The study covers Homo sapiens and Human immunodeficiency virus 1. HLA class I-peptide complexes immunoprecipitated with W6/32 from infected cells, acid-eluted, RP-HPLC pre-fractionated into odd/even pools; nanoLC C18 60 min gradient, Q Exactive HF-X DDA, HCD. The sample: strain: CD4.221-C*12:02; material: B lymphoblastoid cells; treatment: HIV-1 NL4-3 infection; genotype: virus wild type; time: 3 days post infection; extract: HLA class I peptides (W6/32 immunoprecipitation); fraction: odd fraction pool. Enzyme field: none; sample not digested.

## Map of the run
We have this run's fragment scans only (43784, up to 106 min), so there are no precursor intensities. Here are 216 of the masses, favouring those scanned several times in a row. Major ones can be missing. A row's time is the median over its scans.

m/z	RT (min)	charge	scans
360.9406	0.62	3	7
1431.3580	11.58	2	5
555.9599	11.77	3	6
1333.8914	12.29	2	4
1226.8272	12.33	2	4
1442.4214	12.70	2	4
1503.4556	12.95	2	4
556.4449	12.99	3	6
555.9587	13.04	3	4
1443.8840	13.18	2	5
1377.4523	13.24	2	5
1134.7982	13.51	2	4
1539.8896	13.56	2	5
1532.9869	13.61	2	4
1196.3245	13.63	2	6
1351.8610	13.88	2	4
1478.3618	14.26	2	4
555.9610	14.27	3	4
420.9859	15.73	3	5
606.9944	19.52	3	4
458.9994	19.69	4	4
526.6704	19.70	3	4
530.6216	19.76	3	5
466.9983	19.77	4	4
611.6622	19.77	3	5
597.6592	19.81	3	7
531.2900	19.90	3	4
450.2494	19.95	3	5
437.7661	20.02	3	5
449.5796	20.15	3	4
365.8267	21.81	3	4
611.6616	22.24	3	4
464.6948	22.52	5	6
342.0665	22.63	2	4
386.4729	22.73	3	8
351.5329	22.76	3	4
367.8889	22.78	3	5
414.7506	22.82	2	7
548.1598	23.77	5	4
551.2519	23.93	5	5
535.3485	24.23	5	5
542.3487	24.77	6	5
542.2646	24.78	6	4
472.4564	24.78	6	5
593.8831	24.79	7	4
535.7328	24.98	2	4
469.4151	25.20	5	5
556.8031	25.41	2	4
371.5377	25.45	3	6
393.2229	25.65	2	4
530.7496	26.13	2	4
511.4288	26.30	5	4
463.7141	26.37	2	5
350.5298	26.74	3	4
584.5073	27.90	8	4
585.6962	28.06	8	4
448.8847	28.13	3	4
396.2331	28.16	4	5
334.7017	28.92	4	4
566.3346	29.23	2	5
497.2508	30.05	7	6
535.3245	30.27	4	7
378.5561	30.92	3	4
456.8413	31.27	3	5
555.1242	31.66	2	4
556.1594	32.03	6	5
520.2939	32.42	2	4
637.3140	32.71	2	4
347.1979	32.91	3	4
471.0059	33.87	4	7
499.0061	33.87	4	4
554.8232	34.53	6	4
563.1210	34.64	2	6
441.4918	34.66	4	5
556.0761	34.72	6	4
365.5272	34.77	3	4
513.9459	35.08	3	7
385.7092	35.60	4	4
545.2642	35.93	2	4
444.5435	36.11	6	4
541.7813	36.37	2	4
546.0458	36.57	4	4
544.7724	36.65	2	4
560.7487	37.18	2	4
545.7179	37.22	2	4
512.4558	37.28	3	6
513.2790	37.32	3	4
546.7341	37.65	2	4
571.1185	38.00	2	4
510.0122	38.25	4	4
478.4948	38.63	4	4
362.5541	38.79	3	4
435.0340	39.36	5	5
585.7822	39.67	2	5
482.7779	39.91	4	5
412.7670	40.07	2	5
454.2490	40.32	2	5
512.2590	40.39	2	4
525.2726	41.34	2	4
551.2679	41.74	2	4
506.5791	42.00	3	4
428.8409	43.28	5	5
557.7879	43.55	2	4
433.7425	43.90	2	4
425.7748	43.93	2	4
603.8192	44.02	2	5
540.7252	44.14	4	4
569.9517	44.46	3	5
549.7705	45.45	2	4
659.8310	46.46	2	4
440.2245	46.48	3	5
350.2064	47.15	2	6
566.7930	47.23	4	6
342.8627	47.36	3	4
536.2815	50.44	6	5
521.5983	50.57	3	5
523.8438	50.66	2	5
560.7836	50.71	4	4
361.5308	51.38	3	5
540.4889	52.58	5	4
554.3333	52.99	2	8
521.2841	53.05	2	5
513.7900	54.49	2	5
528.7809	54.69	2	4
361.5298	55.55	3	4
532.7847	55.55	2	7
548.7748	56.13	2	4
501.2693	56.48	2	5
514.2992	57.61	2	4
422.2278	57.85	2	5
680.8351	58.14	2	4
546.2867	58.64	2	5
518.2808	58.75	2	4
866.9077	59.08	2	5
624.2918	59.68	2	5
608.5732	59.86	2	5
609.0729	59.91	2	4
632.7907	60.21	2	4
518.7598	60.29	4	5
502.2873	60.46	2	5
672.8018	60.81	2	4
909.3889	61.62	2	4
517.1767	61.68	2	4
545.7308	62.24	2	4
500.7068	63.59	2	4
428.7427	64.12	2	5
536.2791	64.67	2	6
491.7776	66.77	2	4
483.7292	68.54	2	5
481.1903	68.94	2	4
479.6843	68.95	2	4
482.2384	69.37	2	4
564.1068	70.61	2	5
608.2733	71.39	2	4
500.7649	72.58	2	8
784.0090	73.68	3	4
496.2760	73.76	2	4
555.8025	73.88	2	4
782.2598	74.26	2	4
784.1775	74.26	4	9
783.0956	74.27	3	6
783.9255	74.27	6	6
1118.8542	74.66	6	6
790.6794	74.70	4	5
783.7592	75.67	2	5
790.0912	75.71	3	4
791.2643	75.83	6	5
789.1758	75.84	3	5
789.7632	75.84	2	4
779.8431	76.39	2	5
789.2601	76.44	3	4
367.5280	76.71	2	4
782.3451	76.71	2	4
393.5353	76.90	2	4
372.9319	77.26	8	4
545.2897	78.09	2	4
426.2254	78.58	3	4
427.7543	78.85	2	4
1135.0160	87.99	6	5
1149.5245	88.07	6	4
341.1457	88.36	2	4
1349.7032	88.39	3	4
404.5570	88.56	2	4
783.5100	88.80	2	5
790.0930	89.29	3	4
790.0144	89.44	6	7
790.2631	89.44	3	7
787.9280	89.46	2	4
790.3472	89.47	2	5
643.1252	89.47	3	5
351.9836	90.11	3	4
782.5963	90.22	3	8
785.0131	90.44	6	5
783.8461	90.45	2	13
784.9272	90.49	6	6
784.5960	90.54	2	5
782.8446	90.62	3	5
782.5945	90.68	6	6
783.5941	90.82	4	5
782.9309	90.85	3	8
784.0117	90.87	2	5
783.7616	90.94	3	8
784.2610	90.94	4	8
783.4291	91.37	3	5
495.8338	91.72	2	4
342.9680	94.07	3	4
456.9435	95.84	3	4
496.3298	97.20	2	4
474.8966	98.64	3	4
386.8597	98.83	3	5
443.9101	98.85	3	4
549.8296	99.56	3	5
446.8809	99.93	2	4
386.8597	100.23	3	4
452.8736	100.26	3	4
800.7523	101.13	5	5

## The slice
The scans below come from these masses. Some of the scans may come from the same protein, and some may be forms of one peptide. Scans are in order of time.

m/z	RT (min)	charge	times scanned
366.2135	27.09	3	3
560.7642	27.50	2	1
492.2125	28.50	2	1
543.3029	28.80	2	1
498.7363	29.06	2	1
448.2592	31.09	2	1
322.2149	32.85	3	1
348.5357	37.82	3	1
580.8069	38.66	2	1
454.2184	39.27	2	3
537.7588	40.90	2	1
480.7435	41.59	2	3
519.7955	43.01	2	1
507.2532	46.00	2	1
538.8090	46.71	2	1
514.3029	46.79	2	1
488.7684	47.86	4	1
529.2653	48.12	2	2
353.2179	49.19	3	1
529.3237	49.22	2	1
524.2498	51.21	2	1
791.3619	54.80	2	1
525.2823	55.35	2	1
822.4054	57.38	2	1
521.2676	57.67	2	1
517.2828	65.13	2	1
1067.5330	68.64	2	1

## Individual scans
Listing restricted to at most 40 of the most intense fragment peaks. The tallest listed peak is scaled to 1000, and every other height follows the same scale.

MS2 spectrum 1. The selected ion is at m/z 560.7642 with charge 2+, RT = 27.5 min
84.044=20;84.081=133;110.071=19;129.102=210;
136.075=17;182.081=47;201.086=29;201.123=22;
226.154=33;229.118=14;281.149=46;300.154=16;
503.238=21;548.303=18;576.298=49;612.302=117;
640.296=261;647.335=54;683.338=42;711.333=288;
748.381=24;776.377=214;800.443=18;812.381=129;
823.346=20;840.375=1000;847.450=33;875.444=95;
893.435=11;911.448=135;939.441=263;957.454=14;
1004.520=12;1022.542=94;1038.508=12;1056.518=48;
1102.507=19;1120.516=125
Fragment ions:
imm. E-18 84.044
imm. H 110.071
imm. Y 136.075
y1 182.081
int AE 201.086
int EV-28 201.123
int EV 229.118
y2 281.149
int AEV 300.154
b4 503.238
b5-64 576.298
a5 612.302
b5 640.296
b6-64 647.335
a6 683.338
b6 711.333
b7-64 776.377
a7 812.381
b7-17 823.346
b7 840.375
b8-64 875.444
a8 911.448
b8 939.441
parent 1120.516
Potential peptides:
- RAM[Oxidation]QHAEVY (99%)
Source protein: Protein PBDC1 (PBDC1, Q9BVG4)

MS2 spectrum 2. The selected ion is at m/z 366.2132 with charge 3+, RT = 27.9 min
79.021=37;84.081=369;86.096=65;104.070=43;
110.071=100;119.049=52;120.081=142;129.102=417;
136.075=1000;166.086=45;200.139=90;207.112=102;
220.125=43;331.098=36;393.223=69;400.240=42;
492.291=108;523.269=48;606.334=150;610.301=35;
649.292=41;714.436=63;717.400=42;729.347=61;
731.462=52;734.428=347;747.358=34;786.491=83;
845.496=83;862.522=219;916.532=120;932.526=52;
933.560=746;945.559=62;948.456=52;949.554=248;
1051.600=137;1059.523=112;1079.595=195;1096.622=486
Fragment ions:
imm. K-17 84.081
imm. F 120.081
imm. Y 136.075
y1 166.086
int AK 200.139
a2 207.112
y3 393.223
y4 492.291
y5 606.334
y6-17 717.400
y6 734.428
y7-17 845.496
y7 862.522
y8-17 916.532
y8 933.560
parent 1096.622
Potential peptides:
- YAKKNVRAF (99%)
Source protein: Apolipoprotein L6 (APOL6, Q9BWW8)

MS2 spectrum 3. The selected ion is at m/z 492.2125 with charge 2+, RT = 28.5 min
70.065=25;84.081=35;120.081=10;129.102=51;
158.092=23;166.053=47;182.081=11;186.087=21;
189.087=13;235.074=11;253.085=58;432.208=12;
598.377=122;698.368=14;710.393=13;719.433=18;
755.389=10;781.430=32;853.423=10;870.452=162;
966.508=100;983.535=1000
Fragment ions:
imm. P 70.065
imm. K-17 84.081
y1 166.053
y2-64 189.087
y2-18 235.074
y2 253.085
b4 432.208
Potential peptides:
- SSKEPAMSM[Oxidation] (90%)
Source protein: WD repeat and HMG-box DNA-binding protein 1 (WDHD1, O75717)

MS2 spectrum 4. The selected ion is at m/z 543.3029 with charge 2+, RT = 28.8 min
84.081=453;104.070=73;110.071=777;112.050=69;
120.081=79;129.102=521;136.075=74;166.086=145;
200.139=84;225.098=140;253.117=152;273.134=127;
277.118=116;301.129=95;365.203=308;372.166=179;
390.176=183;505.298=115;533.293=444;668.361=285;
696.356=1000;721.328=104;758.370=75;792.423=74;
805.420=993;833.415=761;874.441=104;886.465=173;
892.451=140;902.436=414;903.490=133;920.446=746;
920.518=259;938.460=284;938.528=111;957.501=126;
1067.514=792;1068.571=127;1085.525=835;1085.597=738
Fragment ions:
imm. K-17 84.081
imm. F 120.081
imm. Y 136.075
y1 166.086
b2 200.139
y2-18 277.118
y6 758.370
y7 886.465
b8-17 903.490
b8 920.518
y8 957.501
parent 1085.597
Potential peptides:
- KAKAKTYEF (90%)
Source protein: Chromobox protein homolog 8 (CBX8, Q9HC52)
Probable co-eluting peptide: RAHPAYHSF (2+, m/z 543.27): y2 253.117, b3 365.203, y3 390.176, b5 533.293, b6 696.356, y6 721.328, b7 833.415, b8 920.446

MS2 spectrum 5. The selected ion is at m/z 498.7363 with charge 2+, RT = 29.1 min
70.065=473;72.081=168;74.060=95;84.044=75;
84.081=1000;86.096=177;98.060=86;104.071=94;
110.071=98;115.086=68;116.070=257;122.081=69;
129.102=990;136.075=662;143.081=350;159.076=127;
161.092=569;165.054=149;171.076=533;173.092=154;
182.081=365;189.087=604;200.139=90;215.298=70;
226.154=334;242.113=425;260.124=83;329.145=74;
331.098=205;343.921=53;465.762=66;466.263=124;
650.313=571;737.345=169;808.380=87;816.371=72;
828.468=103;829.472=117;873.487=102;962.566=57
Fragment ions:
imm. P 70.065
imm. T 74.060
imm. E-18 84.044
imm. K-17 84.081
imm. Y 136.075
int AS 159.076
a2 161.092
b2-18 171.076
int TA 173.092
y1 182.081
b2 189.087
int PK 226.154
b3-18 242.113
b3 260.124
b4-18 329.145
y5 650.313
y6 737.345
y7 808.380
Potential peptides:
- STASPKENY (99%)
Source protein: S phase cyclin A-associated protein in the endoplasmic reticulum (SCAPER, Q9BY12)

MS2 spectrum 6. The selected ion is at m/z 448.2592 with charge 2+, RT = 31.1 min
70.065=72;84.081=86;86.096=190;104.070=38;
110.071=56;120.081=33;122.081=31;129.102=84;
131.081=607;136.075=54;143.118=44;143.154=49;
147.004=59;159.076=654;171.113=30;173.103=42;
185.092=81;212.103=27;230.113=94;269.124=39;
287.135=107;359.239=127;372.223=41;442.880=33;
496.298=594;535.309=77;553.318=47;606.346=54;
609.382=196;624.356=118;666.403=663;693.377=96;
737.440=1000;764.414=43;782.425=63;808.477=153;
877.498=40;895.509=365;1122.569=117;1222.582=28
Fragment ions:
imm. L/I 86.096
imm. H 110.071
a2 131.081
int GL-28 143.118
b2 159.076
int GL 171.113
b3-18 212.103
b3 230.113
b4-18 269.124
b4 287.135
y3 359.239
y4 496.298
y5 609.382
y6 666.403
b7 693.377
y7 737.440
b8 764.414
y8 808.477
parent 895.509
Potential peptides:
- SAAGLHRAL (99%)
Source protein: E3 ISG15--protein ligase HERC5 (HERC5, Q9UII4)

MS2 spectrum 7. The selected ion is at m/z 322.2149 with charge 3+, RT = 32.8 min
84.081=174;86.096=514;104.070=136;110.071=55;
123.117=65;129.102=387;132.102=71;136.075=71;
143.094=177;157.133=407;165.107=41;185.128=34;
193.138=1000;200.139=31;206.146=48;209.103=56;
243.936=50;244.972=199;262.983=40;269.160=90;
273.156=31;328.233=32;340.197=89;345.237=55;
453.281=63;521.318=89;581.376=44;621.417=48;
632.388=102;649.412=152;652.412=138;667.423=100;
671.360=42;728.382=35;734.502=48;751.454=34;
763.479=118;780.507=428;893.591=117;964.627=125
Fragment ions:
imm. K-17 84.081
imm. L/I 86.096
imm. H 110.071
y1 132.102
a2 157.133
b2 185.128
y2 269.160
int KAK 328.233
y3 340.197
y4 453.281
y5 581.376
y6 652.412
y7-17 763.479
y7 780.507
y8 893.591
parent 964.627
Potential peptides:
- AIKAKIAHL (99%)
Source protein: Dynein axonemal heavy chain 9 (DNAH9, Q9NYC9)

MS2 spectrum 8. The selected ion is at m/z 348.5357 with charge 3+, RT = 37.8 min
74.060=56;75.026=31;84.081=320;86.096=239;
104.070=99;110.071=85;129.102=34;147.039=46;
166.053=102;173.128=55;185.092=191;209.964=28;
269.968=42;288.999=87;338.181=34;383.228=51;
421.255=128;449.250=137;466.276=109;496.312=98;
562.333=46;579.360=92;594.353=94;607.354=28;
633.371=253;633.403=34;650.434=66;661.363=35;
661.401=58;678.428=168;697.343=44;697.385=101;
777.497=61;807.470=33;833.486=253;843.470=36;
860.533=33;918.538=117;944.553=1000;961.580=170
Fragment ions:
imm. T 74.060
imm. K-17 84.081
imm. L/I 86.096
imm. H 110.071
y1 166.053
int SIH 338.181
b4-17 449.250
b4 466.276
b5-17 562.333
b5 579.360
a6 650.434
b6-17 661.401
b6 678.428
b7 777.497
b8-18 860.533
Potential peptides:
- KSIHIVVTM[Oxidation] (99%)
Source protein: Signaling lymphocytic activation molecule (SLAMF1, Q13291)

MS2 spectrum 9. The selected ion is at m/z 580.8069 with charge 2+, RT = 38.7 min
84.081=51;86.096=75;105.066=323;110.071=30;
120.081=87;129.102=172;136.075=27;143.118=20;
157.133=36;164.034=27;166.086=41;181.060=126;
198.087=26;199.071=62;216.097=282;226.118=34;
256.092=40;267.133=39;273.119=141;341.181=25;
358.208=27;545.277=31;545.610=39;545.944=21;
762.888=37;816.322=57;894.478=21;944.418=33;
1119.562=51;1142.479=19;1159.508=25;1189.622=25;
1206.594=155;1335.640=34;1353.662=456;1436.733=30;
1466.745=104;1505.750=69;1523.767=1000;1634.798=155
Fragment ions:
imm. K-17 84.081
imm. L/I 86.096
imm. F 120.081
a2 157.133
y1 166.086
y2 267.133
y10^2 545.277
b9 894.478
Potential peptides:
- AIKGQNPNATF (30%)
Source protein: Thymocyte selection-associated high mobility group box protein TOX (TOX, O94900) (or a close relative), if the peptide is right

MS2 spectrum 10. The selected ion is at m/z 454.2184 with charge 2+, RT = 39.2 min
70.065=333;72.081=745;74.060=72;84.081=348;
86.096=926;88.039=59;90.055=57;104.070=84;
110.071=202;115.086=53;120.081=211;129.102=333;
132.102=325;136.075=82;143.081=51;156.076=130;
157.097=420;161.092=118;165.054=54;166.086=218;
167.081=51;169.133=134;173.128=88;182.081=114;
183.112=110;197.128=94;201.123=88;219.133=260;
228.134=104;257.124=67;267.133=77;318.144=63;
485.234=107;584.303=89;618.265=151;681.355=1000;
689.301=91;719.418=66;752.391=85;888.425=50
Fragment ions:
imm. L/I 86.096
imm. D 88.039
y1 132.102
y2-18 201.123
y2 219.133
b5-18 485.234
b6 618.265
b7 689.301
Potential peptides:
- SARGMDASL (75%)
Source protein: HAUS augmin-like complex subunit 1 (HAUS1, Q96CS2), if the peptide is right

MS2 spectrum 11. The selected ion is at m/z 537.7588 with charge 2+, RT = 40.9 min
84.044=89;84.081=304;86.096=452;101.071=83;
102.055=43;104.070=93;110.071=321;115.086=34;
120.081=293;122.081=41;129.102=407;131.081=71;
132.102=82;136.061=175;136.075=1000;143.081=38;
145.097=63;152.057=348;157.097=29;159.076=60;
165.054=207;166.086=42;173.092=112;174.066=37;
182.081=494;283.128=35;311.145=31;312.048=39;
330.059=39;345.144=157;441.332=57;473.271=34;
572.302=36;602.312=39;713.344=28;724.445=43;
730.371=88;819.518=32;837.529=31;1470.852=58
Fragment ions:
imm. E-18 84.044
imm. K-17 84.081
imm. Q 101.071
imm. E 102.055
a2 131.081
imm. Y 136.075
b2 159.076
y1 182.081
y2 345.144
b5 473.271
b6 602.312
b7-17 713.344
b7 730.371
Potential peptides:
- SAKSVEQYY (95%)
Source protein: YEATS domain-containing protein 2 (YEATS2, Q9ULM3)

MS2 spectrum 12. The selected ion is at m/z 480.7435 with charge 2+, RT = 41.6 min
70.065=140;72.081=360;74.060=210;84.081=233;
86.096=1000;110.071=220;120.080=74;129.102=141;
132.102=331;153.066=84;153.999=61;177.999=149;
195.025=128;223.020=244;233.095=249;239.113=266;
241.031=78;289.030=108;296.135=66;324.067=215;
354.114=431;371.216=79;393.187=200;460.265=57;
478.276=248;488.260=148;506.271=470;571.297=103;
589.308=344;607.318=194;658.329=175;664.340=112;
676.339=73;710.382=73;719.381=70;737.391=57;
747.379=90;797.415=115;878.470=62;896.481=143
Fragment ions:
imm. V 72.081
imm. L/I 86.096
imm. H 110.071
y1 132.102
b4-18 393.187
b5-18 506.271
b7-18 664.340
y7-64 710.382
y8-64 797.415
Potential peptides:
- VSSHIASM[Oxidation]L (60%)
Source protein: E3 ubiquitin-protein ligase TRIP12 (TRIP12, Q14669), if the peptide is right

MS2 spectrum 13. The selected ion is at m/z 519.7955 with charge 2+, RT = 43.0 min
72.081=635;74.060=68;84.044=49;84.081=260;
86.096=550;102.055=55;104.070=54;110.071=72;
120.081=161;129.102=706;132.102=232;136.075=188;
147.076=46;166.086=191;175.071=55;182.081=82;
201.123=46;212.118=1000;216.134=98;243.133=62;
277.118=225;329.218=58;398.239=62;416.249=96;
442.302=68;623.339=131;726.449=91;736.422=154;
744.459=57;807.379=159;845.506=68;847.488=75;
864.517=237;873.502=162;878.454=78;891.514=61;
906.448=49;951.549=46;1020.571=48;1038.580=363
Fragment ions:
imm. E-18 84.044
imm. K-17 84.081
imm. L/I 86.096
imm. E 102.055
imm. F 120.081
a2 147.076
y1 166.086
b2 175.071
y2-18 277.118
int SKL 329.218
b4-18 398.239
b4 416.249
int LSKI 442.302
y5 623.339
b7-18 726.449
y6 736.422
b7 744.459
a8 845.506
y7-17 847.488
y7 864.517
b8 873.502
y8 951.549
parent 1038.580
Potential peptides:
- SSKLSKIEF (99%)
Source protein: Girdin (CCDC88A, Q3V6T2)

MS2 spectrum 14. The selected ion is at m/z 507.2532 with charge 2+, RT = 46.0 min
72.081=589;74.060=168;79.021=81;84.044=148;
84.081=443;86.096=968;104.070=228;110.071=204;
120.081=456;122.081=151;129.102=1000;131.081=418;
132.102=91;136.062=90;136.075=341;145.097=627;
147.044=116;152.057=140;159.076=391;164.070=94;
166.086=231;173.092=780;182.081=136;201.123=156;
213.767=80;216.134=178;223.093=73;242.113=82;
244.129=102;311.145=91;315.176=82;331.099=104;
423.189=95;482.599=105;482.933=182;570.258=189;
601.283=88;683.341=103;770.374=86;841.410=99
Fragment ions:
a1 74.060
imm. E-18 84.044
imm. K-17 84.081
imm. L/I 86.096
imm. F 120.081
a2 145.097
b2 173.092
a3 216.134
b3 244.129
y3 423.189
y4 570.258
y5 683.341
y6 770.374
y7 841.410
Potential peptides:
- TAASLFKEM[Oxidation] (99%)
Source protein: Proteasome subunit beta type-6 (PSMB6, P28072)

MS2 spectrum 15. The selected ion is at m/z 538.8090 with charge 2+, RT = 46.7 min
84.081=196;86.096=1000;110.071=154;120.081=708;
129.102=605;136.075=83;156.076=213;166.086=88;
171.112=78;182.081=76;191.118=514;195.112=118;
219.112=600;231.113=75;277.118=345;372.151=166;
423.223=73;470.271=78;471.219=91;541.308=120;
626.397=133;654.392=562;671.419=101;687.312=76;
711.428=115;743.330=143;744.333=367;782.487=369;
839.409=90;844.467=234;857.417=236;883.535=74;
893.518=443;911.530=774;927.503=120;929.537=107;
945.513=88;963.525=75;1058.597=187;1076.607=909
Fragment ions:
imm. K-17 84.081
imm. L/I 86.096
imm. F 120.081
y1 166.086
y2-18 277.118
y3 423.223
b4 470.271
b5 541.308
a6 626.397
b6 654.392
b7 782.487
a8 883.535
b8-18 893.518
b8 911.530
parent 1076.607
Potential peptides:
- RAIEALKEF (99%)
Source protein: Heterogeneous nuclear ribonucleoprotein Q (SYNCRIP, O60506)

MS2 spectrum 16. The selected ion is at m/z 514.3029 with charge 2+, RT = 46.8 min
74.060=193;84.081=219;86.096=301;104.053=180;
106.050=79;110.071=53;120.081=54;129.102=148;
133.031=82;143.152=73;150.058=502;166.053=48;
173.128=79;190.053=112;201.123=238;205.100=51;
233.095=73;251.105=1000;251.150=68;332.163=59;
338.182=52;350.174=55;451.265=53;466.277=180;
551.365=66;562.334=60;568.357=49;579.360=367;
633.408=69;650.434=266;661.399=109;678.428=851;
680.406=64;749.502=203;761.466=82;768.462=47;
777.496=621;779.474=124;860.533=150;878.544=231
Compared with scan 8, the neutral mass is about 15.99 Da lighter. The peaks in common include that scan's b4, b5, b6 and b7. Moved by the same mass: scan 8's y1 to 150.058.
Fragment ions:
imm. T 74.060
imm. K-17 84.081
imm. L/I 86.096
imm. M 104.053
imm. H 110.071
y1 150.058
int SI-28 173.128
int SI 201.123
y2-18 233.095
y2 251.105
int IH 251.150
y3-18 332.163
int SIH 338.182
y3 350.174
int SIHI 451.265
b4 466.277
a5 551.365
b5 579.360
a6 650.434
b6-17 661.399
b6 678.428
a7 749.502
b7 777.496
b8-18 860.533
b8 878.544
Potential peptides:
- KSIHIVVTM (99%)
Source protein: Signaling lymphocytic activation molecule (SLAMF1, Q13291)

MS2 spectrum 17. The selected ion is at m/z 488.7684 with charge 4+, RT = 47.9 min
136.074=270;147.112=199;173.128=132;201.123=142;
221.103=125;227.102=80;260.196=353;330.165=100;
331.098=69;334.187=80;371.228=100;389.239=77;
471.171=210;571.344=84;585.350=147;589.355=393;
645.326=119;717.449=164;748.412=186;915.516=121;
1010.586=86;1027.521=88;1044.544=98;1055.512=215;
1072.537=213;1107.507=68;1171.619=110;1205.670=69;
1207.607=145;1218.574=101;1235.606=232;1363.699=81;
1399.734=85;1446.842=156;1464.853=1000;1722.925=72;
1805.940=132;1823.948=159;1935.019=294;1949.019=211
Fragment ions:
imm. Y 136.074
y1 147.112
int TV-28 173.128
int TV 201.123
y2 260.196
int TVE 330.165
y3-18 371.228
y3 389.239
b4-17 471.171
y5-18 571.344
y5 589.355
y6 717.449
a9 1044.544
b9-17 1055.512
b9 1072.537
a10 1207.607
b10-17 1218.574
b10 1235.606
b11 1363.699
y12-18 1446.842
y12 1464.853
b15 1805.940
y15 1823.948
Potential peptides:
- KEDDFRAPLYKTVEIK (99%)
Source protein: Palmitoyltransferase ZDHHC5 (ZDHHC5, Q9C0B5)

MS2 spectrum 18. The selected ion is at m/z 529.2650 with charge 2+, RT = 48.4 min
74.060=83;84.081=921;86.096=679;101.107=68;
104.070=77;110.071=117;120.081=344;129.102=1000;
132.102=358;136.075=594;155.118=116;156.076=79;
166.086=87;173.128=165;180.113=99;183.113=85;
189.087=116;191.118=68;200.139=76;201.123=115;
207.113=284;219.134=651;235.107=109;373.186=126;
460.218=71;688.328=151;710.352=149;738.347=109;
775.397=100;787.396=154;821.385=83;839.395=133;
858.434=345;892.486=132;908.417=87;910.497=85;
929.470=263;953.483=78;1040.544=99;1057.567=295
Fragment ions:
imm. T 74.060
imm. K-17 84.081
imm. L/I 86.096
imm. K 101.107
y1 132.102
imm. Y 136.075
y2-18 201.123
a2 207.113
y2 219.134
b2 235.107
b4-18 460.218
a6 710.352
b6 738.347
b7-64 775.397
b7-18 821.385
b7 839.395
b8-18 908.417
Potential peptides:
- YAKDM[Oxidation]LTSL (98%)
Source protein: Coiled-coil domain-containing protein 82 (CCDC82, Q8N4S0)

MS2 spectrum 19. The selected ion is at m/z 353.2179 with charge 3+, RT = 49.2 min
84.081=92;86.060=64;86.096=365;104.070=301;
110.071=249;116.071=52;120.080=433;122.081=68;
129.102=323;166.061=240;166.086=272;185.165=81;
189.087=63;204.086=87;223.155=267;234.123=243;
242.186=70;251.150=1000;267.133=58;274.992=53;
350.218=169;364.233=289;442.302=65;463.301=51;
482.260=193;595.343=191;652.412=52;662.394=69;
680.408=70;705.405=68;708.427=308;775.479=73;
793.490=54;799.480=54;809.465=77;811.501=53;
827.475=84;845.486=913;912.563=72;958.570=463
Fragment ions:
imm. K-17 84.081
imm. L/I 86.096
imm. H 110.071
imm. F 120.080
y1 166.086
a2 185.165
int ST 189.087
int LH-28 223.155
int IK 242.186
int LH 251.150
y2 267.133
b3 350.218
int LHI 364.233
int IIKS 442.302
b4 463.301
y4 482.260
y5 595.343
y6 708.427
y7-18 827.475
y7 845.486
y8 958.570
Potential peptides:
- VLHIIKSTF (99%)
Source protein: FIGNL1-interacting regulator of recombination and mitosis (FIRRM, Q9NSG2)

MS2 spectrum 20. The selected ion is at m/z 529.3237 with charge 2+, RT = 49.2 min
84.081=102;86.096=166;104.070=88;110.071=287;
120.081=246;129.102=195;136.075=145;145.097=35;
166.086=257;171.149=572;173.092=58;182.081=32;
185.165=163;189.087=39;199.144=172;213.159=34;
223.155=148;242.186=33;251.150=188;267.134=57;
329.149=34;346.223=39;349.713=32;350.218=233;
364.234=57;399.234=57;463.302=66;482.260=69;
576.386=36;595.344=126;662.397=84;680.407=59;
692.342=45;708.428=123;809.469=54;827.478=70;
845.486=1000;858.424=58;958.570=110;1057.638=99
The same neutral mass as scan 19, in a different charge state and at about the same time. The peaks in common include scan 19's b4, y1, y2, y4, y5, y6, y7 and y8.
Fragment ions:
imm. K-17 84.081
imm. L/I 86.096
imm. H 110.071
imm. F 120.081
y1 166.086
a2 185.165
int ST 189.087
b2 213.159
int LH-28 223.155
int IK 242.186
int LH 251.150
y2 267.134
b3 350.218
int LHI 364.234
b4 463.302
y4 482.260
b5 576.386
y5 595.344
y6 708.428
y7-18 827.478
y7 845.486
y8 958.570
parent 1057.638
Potential peptides:
- VLHIIKSTF (99%)
Source protein: FIGNL1-interacting regulator of recombination and mitosis (FIRRM, Q9NSG2)

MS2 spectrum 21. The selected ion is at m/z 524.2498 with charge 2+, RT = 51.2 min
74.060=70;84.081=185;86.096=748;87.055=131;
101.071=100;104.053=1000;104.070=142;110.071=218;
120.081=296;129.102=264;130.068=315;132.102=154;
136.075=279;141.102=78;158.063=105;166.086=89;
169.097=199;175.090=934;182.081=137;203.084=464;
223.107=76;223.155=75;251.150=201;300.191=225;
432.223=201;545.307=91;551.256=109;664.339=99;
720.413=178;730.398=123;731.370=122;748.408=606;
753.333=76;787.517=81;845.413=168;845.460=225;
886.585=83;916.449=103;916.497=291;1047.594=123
Fragment ions:
imm. L/I 86.096
imm. N 87.055
imm. M 104.053
imm. H 110.071
imm. Y 136.075
a2 175.090
y1 182.081
b2 203.084
int IH-28 223.155
int IH 251.150
y3 432.223
y4 545.307
y6 731.370
b7 753.333
y7 845.413
y8 916.449
Potential peptides:
- MANGEIHIY (99%)
Source protein: WD repeat-containing protein 35 (WDR35, Q9P2L0)

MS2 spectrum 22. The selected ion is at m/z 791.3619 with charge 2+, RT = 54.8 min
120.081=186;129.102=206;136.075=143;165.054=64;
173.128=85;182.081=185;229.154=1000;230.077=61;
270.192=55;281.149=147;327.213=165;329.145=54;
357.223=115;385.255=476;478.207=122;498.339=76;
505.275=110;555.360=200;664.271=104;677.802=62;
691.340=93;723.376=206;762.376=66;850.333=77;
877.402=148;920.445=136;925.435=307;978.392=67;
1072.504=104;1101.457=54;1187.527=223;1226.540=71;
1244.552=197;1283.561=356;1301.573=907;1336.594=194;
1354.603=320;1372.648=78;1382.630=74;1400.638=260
Fragment ions:
imm. F 120.081
imm. Y 136.075
a2 173.128
y1 182.081
int DGG 230.077
y2 281.149
int DGGV 329.145
b3 357.223
b7 723.376
b9 925.435
b10 1072.504
b11 1187.527
b12-18 1226.540
b12 1244.552
b13-18 1283.561
b13 1301.573
a14 1372.648
b14-18 1382.630
b14 1400.638
Potential peptides:
- TVRGPPDSDFDGGVY (99%)
Source protein: Ubiquitin-conjugating enzyme E2 J1 (UBE2J1, Q9Y385)

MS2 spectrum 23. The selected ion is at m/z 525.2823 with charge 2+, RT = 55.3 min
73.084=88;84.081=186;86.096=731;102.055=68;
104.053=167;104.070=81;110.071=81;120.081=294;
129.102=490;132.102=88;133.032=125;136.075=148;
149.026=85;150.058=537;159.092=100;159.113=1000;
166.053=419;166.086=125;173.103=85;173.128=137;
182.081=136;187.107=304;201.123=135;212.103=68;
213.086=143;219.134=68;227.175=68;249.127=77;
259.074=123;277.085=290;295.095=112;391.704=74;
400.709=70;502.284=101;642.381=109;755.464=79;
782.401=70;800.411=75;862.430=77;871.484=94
Fragment ions:
imm. K-17 84.081
imm. L/I 86.096
imm. E 102.055
imm. M 104.053
y1 166.053
y2-18 277.085
y2 295.095
b6 642.381
b7 755.464
Potential peptides:
- KAITDIIEM[Oxidation] (90%)
Source protein: Rab5 GDP/GTP exchange factor (RABGEF1, Q9UJ41)

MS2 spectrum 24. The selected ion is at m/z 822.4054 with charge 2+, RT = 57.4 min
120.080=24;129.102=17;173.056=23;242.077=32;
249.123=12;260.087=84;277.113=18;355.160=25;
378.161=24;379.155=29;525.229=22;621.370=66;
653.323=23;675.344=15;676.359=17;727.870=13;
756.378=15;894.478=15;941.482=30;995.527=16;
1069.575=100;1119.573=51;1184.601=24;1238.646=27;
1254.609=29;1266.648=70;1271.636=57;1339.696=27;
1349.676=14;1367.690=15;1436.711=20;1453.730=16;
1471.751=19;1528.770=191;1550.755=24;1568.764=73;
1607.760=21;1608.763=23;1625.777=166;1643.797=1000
Fragment ions:
imm. F 120.080
b2 173.056
b3-18 242.077
int FT 249.123
b3 260.087
y3 277.113
b4-18 355.160
y4 378.161
y5 525.229
b12-18^2 675.344
b13^2 727.870
y14-17^2 756.378
y8 941.482
y9 1069.575
b10 1119.573
y10 1184.601
a11 1238.646
y11-17 1254.609
b11 1266.648
y11 1271.636
a12 1339.696
b12-18 1349.676
b12 1367.690
b13-18 1436.711
y13-18 1453.730
y13 1471.751
y14 1528.770
b14-18 1550.755
b14 1568.764
parent 1643.797
Potential peptides:
- DGSLSDKRFLFTSNG (99%)
Source protein: Discoidin, CUB and LCCL domain-containing protein 1 (DCBLD1, Q8N8Z6)

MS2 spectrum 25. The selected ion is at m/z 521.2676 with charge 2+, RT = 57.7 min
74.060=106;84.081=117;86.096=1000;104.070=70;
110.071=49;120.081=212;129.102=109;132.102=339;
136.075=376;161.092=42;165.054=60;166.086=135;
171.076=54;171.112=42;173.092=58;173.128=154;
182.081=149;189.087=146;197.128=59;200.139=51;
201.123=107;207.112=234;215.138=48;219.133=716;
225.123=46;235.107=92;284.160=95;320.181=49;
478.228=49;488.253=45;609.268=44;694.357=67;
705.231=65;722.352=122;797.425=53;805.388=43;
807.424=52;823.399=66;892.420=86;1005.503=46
Against scan 18, the neutral mass is about 15.99 Da lighter. Shared peaks include scan 18's b2, y1 and y2. Shifted by that mass: scan 18's b6 to 722.352, b7 to 823.399.
Fragment ions:
imm. T 74.060
imm. K-17 84.081
imm. L/I 86.096
y1 132.102
imm. Y 136.075
int TS-28 161.092
int TS-18 171.076
int TS 189.087
int LT-18 197.128
int AK 200.139
y2-18 201.123
a2 207.112
int LT 215.138
y2 219.133
b2 235.107
y3 320.181
b4 478.228
int KDML 488.253
b5 609.268
a6 694.357
b6 722.352
b7-18 805.388
y7 807.424
b7 823.399
b8-18 892.420
Potential peptides:
- YAKDMLTSL (99%)
Source protein: Coiled-coil domain-containing protein 82 (CCDC82, Q8N4S0)

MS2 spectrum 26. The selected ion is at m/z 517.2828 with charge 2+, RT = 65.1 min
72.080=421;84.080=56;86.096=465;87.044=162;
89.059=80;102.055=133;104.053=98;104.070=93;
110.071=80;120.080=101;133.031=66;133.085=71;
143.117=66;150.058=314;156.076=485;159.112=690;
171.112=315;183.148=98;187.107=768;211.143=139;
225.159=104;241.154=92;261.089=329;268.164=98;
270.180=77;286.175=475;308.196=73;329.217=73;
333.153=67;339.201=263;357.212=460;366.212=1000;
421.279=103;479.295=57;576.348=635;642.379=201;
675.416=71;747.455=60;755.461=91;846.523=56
Compared with scan 23, this peptide measures about 16.00 Da lighter. Recurring here: that scan's b6 and b7. Moved by the same mass: that scan's y1 to 150.058.
Fragment ions:
imm. K-17 84.080
imm. L/I 86.096
imm. E 102.055
imm. M 104.053
y1 150.058
y2-18 261.089
b6 642.379
b7 755.461
Potential peptides:
- KAITDIIEM (90%)
Source protein: Rab5 GDP/GTP exchange factor (RABGEF1, Q9UJ41)

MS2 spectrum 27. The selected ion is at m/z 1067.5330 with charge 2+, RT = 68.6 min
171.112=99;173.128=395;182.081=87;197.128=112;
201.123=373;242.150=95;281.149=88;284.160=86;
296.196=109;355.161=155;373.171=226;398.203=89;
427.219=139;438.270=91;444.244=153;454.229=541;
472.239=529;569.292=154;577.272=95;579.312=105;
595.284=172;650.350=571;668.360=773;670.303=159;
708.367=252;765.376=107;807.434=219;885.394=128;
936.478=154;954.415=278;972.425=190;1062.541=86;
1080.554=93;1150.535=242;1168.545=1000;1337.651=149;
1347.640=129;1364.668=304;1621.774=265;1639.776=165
Fragment ions:
b2 171.112
int SI-28 173.128
y1 182.081
int PV 197.128
int SI 201.123
b3 242.150
y2 281.149
int AATE 373.171
int TEPV 427.219
a5 444.244
b5-18 454.229
b5 472.239
b6 569.292
b7-18 650.350
b7 668.360
int PESVQE 670.303
b11-18 1062.541
b11 1080.554
b13 1337.651
b16-18 1621.774
b16 1639.776
Potential peptides:
- VAATEPVPESVQETNSITVY (99%)
Source protein: Signaling lymphocytic activation molecule (SLAMF1, Q13291)

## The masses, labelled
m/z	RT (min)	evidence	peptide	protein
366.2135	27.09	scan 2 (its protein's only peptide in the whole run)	YAKKNVRAF	APOL6 (rests on one peptide)
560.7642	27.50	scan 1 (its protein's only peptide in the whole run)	RAM[Oxidation]QHAEVY	PBDC1 (rests on one peptide)
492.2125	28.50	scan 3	SSKEPAMSM[Oxidation]	WDHD1
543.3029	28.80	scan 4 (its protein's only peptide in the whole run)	KAKAKTYEF	CBX8 (rests on one peptide)
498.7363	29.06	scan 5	STASPKENY	SCAPER
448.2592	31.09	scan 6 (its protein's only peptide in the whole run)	SAAGLHRAL	HERC5 (rests on one peptide)
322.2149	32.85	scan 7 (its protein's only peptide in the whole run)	AIKAKIAHL	DNAH9 (rests on one peptide)
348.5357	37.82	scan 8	KSIHIVVTM[Oxidation]	SLAMF1
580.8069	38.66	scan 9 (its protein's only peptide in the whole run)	AIKGQNPNATF (only a guess)	TOX (or a close relative), if the peptide is right (rests on one peptide)
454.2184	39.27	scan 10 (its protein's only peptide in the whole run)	SARGMDASL (uncertain)	HAUS1, if the peptide is right (rests on one peptide)
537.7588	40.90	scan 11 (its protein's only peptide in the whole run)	SAKSVEQYY	YEATS2 (rests on one peptide)
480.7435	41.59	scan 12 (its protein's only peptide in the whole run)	VSSHIASM[Oxidation]L (uncertain)	TRIP12, if the peptide is right (rests on one peptide)
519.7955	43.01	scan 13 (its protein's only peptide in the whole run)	SSKLSKIEF	CCDC88A (rests on one peptide)
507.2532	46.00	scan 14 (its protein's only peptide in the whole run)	TAASLFKEM[Oxidation]	PSMB6 (rests on one peptide)
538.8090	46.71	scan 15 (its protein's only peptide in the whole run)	RAIEALKEF	SYNCRIP (rests on one peptide)
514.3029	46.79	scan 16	KSIHIVVTM	SLAMF1
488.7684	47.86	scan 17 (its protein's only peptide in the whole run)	KEDDFRAPLYKTVEIK	ZDHHC5 (rests on one peptide)
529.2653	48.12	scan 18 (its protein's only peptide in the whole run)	YAKDM[Oxidation]LTSL	CCDC82 (rests on one peptide)
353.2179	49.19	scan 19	VLHIIKSTF	FIRRM
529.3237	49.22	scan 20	VLHIIKSTF	FIRRM
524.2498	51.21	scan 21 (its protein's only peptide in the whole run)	MANGEIHIY	WDR35 (rests on one peptide)
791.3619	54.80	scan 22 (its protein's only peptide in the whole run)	TVRGPPDSDFDGGVY	UBE2J1 (rests on one peptide)
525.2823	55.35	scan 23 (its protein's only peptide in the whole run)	KAITDIIEM[Oxidation]	RABGEF1 (rests on one peptide)
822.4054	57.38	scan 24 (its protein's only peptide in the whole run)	DGSLSDKRFLFTSNG	DCBLD1 (rests on one peptide)
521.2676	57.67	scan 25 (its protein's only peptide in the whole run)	YAKDMLTSL	CCDC82 (rests on one peptide)
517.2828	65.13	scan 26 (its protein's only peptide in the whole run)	KAITDIIEM	RABGEF1 (rests on one peptide)
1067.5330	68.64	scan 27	VAATEPVPESVQETNSITVY	SLAMF1

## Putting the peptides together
- Scans 8, 16 and 27: 2 peptides of Signaling lymphocytic activation molecule (SLAMF1, Q13291). These scans cover residues 58-66 and 308-327 of its 335 residues.